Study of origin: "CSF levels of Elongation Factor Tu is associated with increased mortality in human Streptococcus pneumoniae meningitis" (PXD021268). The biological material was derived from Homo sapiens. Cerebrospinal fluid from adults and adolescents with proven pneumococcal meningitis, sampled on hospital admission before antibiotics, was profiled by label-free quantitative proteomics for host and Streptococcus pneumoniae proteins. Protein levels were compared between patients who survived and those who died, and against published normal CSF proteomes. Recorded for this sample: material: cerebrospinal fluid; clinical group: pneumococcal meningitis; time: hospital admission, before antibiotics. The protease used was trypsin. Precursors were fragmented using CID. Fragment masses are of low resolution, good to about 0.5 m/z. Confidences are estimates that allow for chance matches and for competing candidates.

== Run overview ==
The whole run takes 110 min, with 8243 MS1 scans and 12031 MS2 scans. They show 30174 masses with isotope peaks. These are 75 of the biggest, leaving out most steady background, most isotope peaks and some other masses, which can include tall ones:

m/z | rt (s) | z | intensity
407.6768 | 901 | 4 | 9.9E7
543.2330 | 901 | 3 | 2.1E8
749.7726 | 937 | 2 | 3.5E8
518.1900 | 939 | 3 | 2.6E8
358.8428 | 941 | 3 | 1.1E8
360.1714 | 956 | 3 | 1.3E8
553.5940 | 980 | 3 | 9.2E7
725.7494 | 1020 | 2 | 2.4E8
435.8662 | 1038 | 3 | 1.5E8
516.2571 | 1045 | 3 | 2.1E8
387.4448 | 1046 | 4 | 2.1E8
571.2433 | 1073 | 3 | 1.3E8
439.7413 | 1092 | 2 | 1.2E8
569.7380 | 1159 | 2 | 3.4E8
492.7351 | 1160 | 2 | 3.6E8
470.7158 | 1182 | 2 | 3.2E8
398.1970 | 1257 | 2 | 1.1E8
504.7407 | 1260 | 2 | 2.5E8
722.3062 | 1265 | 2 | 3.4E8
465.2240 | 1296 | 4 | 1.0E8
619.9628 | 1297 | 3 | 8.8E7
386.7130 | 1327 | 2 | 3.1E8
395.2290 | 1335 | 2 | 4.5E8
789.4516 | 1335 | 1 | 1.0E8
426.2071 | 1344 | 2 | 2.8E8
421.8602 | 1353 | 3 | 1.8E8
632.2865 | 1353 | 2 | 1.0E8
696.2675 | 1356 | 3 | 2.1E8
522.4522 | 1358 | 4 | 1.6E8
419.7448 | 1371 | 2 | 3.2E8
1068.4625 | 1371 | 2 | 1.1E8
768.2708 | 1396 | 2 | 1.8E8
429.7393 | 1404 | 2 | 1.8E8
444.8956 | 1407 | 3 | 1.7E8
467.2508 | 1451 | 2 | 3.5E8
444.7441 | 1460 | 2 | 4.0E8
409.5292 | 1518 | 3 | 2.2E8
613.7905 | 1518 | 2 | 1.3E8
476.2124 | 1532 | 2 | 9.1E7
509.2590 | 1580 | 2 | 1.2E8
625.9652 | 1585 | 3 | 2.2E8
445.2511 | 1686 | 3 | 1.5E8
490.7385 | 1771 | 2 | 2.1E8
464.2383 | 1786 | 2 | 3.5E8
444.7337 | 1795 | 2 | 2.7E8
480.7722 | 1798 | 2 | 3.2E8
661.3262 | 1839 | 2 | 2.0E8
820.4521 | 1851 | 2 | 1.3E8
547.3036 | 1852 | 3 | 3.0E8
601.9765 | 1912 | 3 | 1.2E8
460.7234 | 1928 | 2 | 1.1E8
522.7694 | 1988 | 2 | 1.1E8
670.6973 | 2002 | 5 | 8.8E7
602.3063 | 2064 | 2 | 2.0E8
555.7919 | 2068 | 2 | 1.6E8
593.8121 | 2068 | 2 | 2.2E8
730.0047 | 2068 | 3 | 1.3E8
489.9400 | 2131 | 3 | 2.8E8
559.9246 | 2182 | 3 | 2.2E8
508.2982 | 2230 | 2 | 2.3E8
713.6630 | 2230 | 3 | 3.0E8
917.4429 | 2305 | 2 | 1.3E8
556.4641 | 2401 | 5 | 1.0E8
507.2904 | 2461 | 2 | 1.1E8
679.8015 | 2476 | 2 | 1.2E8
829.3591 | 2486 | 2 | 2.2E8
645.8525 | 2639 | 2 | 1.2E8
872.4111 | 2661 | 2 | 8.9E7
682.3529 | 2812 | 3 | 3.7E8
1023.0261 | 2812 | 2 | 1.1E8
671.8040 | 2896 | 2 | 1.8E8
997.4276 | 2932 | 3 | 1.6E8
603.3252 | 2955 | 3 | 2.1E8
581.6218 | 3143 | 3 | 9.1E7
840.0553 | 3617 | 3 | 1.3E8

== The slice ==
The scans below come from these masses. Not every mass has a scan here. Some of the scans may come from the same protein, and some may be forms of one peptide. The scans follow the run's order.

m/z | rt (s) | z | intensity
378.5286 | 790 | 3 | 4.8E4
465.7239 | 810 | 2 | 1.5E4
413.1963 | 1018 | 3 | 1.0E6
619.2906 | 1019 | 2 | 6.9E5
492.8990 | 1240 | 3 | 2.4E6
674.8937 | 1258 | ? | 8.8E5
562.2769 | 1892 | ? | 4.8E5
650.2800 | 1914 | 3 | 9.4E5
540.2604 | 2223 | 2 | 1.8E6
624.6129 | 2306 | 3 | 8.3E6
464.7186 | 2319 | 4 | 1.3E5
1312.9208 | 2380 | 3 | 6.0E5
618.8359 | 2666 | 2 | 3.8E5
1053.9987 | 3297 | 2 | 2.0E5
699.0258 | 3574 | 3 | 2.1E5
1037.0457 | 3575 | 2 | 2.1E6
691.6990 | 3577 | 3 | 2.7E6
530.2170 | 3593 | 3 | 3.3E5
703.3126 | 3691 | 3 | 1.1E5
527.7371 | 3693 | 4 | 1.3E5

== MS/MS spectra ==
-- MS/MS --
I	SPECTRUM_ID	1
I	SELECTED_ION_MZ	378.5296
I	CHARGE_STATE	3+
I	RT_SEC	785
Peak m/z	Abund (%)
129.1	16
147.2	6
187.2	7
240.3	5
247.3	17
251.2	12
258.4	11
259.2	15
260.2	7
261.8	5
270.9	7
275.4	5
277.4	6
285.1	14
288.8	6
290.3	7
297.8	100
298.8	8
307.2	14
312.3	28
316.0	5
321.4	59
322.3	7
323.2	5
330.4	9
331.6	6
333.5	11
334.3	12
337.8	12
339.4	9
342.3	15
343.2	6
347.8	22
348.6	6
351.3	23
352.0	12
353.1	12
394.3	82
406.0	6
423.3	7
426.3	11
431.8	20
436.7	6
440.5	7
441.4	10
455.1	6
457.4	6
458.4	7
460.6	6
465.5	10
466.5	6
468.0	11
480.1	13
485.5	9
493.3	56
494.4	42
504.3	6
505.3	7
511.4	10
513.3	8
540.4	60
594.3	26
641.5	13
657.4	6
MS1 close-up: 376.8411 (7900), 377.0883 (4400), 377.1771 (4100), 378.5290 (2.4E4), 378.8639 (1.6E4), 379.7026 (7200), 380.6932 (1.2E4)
Candidates, best first: no peptide assigned

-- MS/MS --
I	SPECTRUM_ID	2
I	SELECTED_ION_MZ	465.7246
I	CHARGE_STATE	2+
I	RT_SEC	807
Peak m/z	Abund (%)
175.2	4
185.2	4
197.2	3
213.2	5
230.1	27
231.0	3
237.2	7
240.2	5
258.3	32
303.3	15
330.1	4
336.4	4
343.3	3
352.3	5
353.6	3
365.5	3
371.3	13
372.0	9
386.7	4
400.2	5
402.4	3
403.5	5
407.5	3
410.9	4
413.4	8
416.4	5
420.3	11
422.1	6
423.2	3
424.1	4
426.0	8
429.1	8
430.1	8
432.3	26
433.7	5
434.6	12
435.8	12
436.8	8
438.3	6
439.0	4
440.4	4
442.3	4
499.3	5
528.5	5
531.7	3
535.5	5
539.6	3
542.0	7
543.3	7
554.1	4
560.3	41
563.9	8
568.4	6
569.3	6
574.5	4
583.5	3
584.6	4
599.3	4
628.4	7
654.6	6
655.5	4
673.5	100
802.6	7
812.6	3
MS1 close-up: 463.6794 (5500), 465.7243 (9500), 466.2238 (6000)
Candidates, best first:
1. [+57.0215]-AELQEGAR (55%)
2. AE[+57.0215]LQEGAR (20%)
3. other (25%)
Source protein: Apolipoprotein A-I (APOA1, P02647), if the peptide is right
Ions assigned (top candidate):
673.5  y6
560.3  y5
258.3  b2
230.1  a2
432.3  y4
303.3  y3
371.3  b3
628.4  b5
240.2  b2-H2O
499.3  b4
175.2  y1
343.3  a3

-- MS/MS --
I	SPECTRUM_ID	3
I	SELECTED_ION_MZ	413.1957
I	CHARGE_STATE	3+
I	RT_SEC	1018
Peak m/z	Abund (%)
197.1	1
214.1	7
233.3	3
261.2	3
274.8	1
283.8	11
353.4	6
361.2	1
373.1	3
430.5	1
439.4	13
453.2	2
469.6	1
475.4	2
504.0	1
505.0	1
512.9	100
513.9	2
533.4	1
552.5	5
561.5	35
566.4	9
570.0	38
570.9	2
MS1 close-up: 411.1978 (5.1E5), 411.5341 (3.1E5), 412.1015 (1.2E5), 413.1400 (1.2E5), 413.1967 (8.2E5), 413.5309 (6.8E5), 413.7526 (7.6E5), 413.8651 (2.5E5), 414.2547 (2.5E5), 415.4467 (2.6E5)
Candidates, best first:
1. VNFGDTEEAKK (99%)
Source protein: Alpha-1-antitrypsin (SERPINA1, P01009)
Ions assigned:
512.9  y9²⁺
570.0  y10²⁺
439.4  y8²⁺
214.1  b2
353.4  y6²⁺
373.1  b7-H2O²⁺

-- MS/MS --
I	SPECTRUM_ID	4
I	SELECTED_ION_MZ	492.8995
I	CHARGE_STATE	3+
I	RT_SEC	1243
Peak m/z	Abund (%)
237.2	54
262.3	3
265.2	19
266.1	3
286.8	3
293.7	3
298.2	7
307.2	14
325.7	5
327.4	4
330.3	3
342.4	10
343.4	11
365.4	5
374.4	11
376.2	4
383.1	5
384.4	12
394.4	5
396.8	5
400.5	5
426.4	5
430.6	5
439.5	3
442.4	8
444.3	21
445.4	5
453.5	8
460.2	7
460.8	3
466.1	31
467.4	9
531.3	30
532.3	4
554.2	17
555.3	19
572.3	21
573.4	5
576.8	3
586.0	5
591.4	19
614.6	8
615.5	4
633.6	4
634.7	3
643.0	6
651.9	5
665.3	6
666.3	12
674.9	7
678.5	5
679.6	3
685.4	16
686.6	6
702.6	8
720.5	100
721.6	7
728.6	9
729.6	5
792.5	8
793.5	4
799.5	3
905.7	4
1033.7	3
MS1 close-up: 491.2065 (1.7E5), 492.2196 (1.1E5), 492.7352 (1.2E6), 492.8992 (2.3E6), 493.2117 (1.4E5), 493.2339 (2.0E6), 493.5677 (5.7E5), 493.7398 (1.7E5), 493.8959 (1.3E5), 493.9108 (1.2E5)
Candidates, best first:
1. [+57.0215]-RLGM[+15.9949]FNIQHC[+57.0215]K (70%)
2. other (30%)
Source protein: Alpha-1-antitrypsin (SERPINA1, P01009), if the peptide is right
Ions assigned:
531.3  b4
572.3  y4
444.3  y3
555.3  y4-NH3
685.4  y5
307.2  y2
666.3  b10²⁺
384.4  b3
343.4  y5²⁺
453.5  b7²⁺
792.5  b6
686.6  y5 isotope
586.0  b9²⁺
573.4  y4 isotope
396.8  b6²⁺
678.5  b5
445.4  y3 isotope
532.3  b4 isotope
793.5  b6 isotope
327.4  b2
799.5  y6
1033.7  b8

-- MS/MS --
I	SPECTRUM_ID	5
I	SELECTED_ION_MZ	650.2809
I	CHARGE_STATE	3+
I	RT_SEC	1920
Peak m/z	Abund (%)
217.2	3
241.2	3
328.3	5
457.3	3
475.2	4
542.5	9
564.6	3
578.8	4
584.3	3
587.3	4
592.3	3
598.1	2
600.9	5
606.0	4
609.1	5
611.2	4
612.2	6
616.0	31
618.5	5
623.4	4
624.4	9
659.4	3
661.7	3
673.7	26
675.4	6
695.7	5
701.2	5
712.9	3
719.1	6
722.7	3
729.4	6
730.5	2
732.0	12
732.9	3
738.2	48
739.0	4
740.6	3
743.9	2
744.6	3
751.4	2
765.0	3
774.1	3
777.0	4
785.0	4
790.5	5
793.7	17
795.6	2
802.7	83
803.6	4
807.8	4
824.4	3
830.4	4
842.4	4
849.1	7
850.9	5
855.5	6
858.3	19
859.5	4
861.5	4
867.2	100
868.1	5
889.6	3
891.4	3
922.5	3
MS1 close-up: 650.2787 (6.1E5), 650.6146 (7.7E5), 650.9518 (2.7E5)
Candidates, best first: none found

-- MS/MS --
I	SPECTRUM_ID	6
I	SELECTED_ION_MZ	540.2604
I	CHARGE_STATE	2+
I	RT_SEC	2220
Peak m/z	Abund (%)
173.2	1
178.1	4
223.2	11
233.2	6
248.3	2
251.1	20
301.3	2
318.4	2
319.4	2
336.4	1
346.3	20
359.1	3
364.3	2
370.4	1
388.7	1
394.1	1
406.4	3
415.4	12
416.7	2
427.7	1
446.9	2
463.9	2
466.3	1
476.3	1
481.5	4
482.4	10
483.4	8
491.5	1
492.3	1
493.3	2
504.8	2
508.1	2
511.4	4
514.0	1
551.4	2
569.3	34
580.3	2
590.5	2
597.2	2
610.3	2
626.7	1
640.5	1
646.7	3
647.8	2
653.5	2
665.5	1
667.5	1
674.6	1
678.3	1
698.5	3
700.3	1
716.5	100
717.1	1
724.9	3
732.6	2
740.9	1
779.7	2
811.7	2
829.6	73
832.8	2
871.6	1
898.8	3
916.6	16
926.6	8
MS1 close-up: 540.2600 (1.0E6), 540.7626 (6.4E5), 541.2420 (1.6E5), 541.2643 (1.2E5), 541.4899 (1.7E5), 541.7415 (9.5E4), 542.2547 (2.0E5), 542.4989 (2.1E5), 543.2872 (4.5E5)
Candidates, best first:
1. YSIFSYATK (99%)
Source protein: C-reactive protein (CRP, P02741)
Ions assigned:
716.5  y6
829.6  y7
569.3  y5
346.3  b3-H2O
251.1  b2
916.6  y8
415.4  y7²⁺
223.2  a2
482.4  y4
233.2  b2-H2O
511.4  b4
698.5  y6-H2O
406.4  y7-H2O²⁺
580.3  b5-H2O
364.3  b3
493.3  b4-H2O

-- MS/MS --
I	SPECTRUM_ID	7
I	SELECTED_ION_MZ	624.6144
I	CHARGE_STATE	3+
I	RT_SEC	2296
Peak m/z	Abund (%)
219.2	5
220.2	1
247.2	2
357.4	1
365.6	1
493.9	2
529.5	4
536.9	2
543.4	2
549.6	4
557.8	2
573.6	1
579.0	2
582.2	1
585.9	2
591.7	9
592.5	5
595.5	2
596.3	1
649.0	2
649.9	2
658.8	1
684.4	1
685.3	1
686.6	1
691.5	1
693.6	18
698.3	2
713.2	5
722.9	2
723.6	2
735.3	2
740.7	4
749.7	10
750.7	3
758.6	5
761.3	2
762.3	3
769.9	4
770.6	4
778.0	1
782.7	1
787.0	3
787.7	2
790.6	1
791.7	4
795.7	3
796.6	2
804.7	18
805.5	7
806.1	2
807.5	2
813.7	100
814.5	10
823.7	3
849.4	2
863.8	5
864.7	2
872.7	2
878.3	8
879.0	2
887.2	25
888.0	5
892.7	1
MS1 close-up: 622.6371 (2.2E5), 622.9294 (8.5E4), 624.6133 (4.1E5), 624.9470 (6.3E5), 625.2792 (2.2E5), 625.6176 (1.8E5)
Candidates, best first: unidentified

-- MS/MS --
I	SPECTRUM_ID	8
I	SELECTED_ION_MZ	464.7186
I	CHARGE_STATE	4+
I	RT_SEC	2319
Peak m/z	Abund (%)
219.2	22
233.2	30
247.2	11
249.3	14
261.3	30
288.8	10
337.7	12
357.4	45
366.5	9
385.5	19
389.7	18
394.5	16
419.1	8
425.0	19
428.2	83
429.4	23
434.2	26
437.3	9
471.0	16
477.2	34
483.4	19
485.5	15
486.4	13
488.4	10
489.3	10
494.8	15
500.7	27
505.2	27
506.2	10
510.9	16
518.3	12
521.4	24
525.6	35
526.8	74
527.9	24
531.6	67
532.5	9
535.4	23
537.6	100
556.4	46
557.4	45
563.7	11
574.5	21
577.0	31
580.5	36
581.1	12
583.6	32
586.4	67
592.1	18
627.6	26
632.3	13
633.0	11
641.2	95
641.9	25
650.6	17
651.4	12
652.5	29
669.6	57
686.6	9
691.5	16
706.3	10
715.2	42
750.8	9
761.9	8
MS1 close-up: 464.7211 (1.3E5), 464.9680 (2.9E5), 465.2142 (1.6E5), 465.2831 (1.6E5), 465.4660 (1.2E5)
Candidates, best first: none found

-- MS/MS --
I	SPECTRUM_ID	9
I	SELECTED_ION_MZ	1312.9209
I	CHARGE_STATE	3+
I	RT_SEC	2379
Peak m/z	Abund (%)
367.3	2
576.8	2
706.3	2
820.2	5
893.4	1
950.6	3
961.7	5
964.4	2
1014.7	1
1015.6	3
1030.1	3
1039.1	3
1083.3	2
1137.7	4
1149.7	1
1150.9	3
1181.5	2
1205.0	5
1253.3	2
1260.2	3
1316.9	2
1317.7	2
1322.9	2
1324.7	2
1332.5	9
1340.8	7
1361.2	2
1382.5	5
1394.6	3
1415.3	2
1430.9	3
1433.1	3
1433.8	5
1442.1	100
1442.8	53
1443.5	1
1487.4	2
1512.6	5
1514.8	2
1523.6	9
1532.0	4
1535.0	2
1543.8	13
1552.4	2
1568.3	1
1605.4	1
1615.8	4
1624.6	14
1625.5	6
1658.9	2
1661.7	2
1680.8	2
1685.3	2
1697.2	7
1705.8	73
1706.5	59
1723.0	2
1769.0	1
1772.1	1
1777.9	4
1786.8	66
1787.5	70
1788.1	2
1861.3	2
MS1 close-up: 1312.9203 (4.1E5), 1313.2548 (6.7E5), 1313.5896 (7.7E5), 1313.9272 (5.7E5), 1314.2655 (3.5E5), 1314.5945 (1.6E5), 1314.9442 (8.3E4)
Candidates, best first: no reliable match

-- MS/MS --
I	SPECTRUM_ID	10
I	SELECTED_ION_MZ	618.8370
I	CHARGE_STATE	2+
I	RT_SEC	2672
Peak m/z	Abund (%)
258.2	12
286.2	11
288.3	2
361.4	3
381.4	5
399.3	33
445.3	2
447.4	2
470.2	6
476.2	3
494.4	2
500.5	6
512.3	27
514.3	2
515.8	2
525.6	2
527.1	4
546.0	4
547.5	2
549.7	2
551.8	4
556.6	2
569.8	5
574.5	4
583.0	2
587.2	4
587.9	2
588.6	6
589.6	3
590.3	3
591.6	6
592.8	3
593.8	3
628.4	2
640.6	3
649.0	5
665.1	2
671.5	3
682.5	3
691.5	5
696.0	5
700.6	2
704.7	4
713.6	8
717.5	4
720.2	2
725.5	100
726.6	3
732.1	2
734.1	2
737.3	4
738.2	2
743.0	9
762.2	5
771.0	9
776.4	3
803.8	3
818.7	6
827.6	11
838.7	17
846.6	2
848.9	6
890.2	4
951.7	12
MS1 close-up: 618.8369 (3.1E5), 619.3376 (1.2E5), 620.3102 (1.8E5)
Candidates, best first:
1. [+57.0215]-DLLLPQPDLR (55%)
2. D[+57.0215]LLLPQPDLR (15%)
3. other (30%)
Source protein: Leucine-rich alpha-2-glycoprotein (LRG1, P02750), if the peptide is right
Ions assigned (top candidate):
725.5  y6
399.3  b3
512.3  b4
838.7  y7
258.2  a2
951.7  y8
286.2  b2
591.6  b5-H2O
500.5  y4
381.4  b3-H2O
726.6  y6 isotope
628.4  y5
288.3  y2
494.4  b4-H2O

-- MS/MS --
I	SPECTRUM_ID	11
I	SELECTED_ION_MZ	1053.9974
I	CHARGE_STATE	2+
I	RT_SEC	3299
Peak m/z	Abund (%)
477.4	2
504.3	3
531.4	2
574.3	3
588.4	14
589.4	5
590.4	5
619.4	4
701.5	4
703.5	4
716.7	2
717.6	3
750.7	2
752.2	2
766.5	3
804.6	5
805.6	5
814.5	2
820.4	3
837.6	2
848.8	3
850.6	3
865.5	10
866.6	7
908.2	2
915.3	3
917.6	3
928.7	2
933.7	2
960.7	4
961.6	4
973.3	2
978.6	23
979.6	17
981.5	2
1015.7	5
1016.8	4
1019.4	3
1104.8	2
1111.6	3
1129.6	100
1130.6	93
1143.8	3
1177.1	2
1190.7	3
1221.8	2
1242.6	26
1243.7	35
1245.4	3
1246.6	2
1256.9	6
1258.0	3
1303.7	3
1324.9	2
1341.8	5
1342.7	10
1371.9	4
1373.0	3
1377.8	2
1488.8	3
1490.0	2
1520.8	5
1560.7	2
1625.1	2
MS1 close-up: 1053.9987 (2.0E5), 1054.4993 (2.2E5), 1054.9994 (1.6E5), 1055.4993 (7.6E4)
Candidates, best first:
1. IFQDDFVIPDISEPGTWK (99%)
Source protein: Complement C4-B (C4B, P0C0L5) (or a close relative)
Ions assigned:
1129.6  y10
1242.6  y11
978.6  b8
979.6  b8 isotope
588.4  y5
865.5  b7
866.6  b7 isotope
1341.8  y12
804.6  y7
589.4  y5 isotope
960.7  b8-H2O
619.4  b5
1190.7  b10
1111.6  y10-H2O
917.6  y8
1303.7  b11
504.3  b4
766.5  b6

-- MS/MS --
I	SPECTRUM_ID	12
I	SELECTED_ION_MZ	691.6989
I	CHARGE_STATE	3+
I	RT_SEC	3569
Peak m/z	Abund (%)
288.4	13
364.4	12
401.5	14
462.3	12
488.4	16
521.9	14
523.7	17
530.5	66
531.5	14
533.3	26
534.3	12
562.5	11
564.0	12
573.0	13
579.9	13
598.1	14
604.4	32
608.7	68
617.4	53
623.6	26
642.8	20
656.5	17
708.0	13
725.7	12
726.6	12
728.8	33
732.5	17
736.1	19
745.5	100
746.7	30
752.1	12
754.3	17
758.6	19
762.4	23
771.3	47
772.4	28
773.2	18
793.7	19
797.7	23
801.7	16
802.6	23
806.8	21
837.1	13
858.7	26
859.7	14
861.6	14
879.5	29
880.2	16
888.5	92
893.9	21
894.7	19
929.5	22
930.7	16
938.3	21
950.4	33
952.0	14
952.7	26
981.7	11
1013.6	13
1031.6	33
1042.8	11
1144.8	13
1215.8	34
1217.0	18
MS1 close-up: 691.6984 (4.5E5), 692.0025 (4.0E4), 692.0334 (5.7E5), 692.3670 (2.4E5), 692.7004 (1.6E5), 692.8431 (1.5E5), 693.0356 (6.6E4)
Candidates, best first:
1. GLQYAAQEGLLALQSELLR (99%)
Source protein: Lipopolysaccharide-binding protein (LBP, P18428)
Ions assigned:
745.5  y6
888.5  y16²⁺
608.7  b12²⁺
530.5  y4
617.4  y5
771.3  y14²⁺
1215.8  b12
728.8  b14²⁺
1031.6  b10
950.4  b18²⁺
604.4  b6
746.7  y6 isotope
533.3  b5
858.7  y7
929.5  y8
806.8  y15²⁺
893.9  b17²⁺
1217.0  b12 isotope
732.5  b7
401.5  y3
859.7  y7 isotope
952.0  y17²⁺
531.5  y4 isotope
861.6  b8
521.9  y9²⁺
573.0  b11²⁺
837.1  b16²⁺
1144.8  b11
288.4  y2
1013.6  b10-H2O
534.3  b5 isotope
462.3  b4
564.0  b11-H2O²⁺
1042.8  y9

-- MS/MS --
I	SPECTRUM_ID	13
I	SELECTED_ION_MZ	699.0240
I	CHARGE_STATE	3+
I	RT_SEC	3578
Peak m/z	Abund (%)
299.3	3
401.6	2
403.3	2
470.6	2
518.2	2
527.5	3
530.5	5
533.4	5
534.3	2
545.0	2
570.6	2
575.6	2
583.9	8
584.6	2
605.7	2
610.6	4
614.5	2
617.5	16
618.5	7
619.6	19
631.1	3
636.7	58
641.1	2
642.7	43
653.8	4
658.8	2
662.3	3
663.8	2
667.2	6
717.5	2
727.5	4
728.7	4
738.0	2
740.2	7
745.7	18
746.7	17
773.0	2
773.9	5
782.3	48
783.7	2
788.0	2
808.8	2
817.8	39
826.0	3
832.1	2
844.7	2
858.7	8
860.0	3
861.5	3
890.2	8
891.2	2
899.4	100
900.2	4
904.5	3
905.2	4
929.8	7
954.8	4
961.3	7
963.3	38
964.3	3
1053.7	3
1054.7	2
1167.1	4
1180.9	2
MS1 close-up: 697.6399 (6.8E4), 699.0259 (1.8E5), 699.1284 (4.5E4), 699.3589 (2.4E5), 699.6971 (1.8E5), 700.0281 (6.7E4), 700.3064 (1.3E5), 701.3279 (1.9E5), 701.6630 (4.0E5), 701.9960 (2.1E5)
Relative to scan 12, the neutral mass is about 21.98 Da heavier. The peaks in common include scan 12's b5, y3, y4, y5, y6, y7 and y8. Moved by the same mass, divided by the ion's charge: scan 12's b10 to 1053.7, b11²⁺ to 583.9, b12²⁺ to 619.6, b14²⁺ to 740.2, b18²⁺ to 961.3.
Candidates, best first:
1. GLQYAAQEGLLALQSELLR with a sodium ion in place of a proton (+21.982 Da); the site is not settled (90%)
Source protein: Lipopolysaccharide-binding protein (LBP, P18428)
Ions assigned:
899.4  y16²⁺
782.3  y14²⁺
817.8  y15²⁺
963.3  y17²⁺
619.6  b12²⁺
745.7  y6
617.5  y5
890.2  y16-H2O²⁺
858.7  y7
583.9  b11²⁺
618.5  y5 isotope
740.2  b14²⁺
929.8  y8
961.3  b18²⁺
530.5  y4
533.4  b5
527.5  b10²⁺
1053.7  b10
299.3  b3
401.6  y3
1054.7  b10 isotope
534.3  b5 isotope

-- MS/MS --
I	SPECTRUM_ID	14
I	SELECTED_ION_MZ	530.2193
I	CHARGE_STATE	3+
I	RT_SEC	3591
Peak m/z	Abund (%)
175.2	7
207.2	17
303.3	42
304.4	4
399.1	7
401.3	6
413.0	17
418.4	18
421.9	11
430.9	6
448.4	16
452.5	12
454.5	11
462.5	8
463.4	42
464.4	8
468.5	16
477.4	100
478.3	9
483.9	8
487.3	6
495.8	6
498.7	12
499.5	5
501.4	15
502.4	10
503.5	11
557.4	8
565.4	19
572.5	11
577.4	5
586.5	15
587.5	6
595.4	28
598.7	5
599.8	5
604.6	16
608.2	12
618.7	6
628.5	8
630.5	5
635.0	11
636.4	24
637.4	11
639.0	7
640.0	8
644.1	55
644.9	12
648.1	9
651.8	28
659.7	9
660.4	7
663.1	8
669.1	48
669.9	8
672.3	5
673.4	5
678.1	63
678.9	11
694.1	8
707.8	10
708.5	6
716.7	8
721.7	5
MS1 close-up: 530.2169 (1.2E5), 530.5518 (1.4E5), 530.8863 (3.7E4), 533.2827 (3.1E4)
Candidates, best first:
1. SFFSFLGEAFDGAR with a potassium ion in place of a proton (+37.956 Da); the site is not settled (90%)
Source protein: Serum amyloid A-1 protein (SAA1, P0DJI8) (or a close relative)
Ions assigned:
477.4  b8²⁺
678.1  y12²⁺
644.1  b11²⁺
303.3  y3
636.4  y6
565.4  y5
418.4  y4
207.2  a2
468.5  b8-H2O²⁺
604.6  y11²⁺
586.5  b10²⁺
635.0  b11-H2O²⁺
637.4  y6 isotope
707.8  b13²⁺
175.2  y1
401.3  y4-NH3
487.3  y9²⁺
430.9  y8²⁺

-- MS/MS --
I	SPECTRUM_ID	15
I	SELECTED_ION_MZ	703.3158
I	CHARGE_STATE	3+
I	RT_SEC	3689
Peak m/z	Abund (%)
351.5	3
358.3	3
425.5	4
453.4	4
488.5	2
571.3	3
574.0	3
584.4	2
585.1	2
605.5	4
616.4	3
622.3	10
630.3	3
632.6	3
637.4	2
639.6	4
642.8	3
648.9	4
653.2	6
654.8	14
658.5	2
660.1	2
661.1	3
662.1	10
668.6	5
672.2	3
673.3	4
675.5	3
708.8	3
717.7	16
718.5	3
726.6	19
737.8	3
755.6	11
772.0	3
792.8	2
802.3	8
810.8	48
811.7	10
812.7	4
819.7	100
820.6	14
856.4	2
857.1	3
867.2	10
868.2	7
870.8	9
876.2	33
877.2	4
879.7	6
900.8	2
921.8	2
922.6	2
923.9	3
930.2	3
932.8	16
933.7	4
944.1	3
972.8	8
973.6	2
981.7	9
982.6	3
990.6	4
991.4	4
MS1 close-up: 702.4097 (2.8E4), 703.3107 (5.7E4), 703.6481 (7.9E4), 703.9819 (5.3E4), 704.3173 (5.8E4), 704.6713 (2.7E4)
Candidates, best first:
1. EDLIWELLNQAQEHFGK with a potassium ion in place of a proton (+37.956 Da); the site is not settled (90%)
Source protein: Serotransferrin (TF, P02787)
Ions assigned:
819.7  y13²⁺
810.8  b13²⁺
876.2  y14²⁺
726.6  y12²⁺
932.8  y15²⁺
622.3  y15³⁺
662.1  y11²⁺
867.2  y14-H2O²⁺ or y14-NH3²⁺
870.8  b14-H2O²⁺ or b14-NH3²⁺
358.3  b3

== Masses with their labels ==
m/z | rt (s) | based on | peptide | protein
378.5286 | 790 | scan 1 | unknown | -
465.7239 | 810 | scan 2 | [+57.0215]-AELQEGAR (uncertain) | APOA1, if the peptide is right
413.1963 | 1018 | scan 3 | VNFGDTEEAKK | SERPINA1
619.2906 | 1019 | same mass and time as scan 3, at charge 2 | VNFGDTEEAKK | SERPINA1
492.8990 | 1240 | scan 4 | [+57.0215]-RLGM[+15.9949]FNIQHC[+57.0215]K (uncertain) | SERPINA1, if the peptide is right
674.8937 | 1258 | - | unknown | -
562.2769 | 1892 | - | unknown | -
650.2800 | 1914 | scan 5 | unknown | -
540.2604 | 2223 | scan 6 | YSIFSYATK | CRP
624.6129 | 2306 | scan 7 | unknown | -
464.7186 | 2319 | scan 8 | unknown | -
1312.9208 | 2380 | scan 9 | unknown | -
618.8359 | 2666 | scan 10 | [+57.0215]-DLLLPQPDLR (uncertain) | LRG1, if the peptide is right
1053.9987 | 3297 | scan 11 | IFQDDFVIPDISEPGTWK | C4B (or a close relative)
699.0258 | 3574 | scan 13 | GLQYAAQEGLLALQSELLR + a sodium ion in place of a proton (+21.982 Da) (site open) | LBP
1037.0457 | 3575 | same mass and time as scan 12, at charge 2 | GLQYAAQEGLLALQSELLR | LBP
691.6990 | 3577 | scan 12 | GLQYAAQEGLLALQSELLR | LBP
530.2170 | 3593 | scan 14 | SFFSFLGEAFDGAR with a potassium ion in place of a proton (+37.956 Da) (unlocalised) | SAA1 (or a close relative)
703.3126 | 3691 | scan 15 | EDLIWELLNQAQEHFGK with a potassium ion in place of a proton (+37.956 Da) (unlocalised) | TF
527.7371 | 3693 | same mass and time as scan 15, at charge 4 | EDLIWELLNQAQEHFGK and a potassium ion in place of a proton (+37.956 Da), position not fixed by the fragments | TF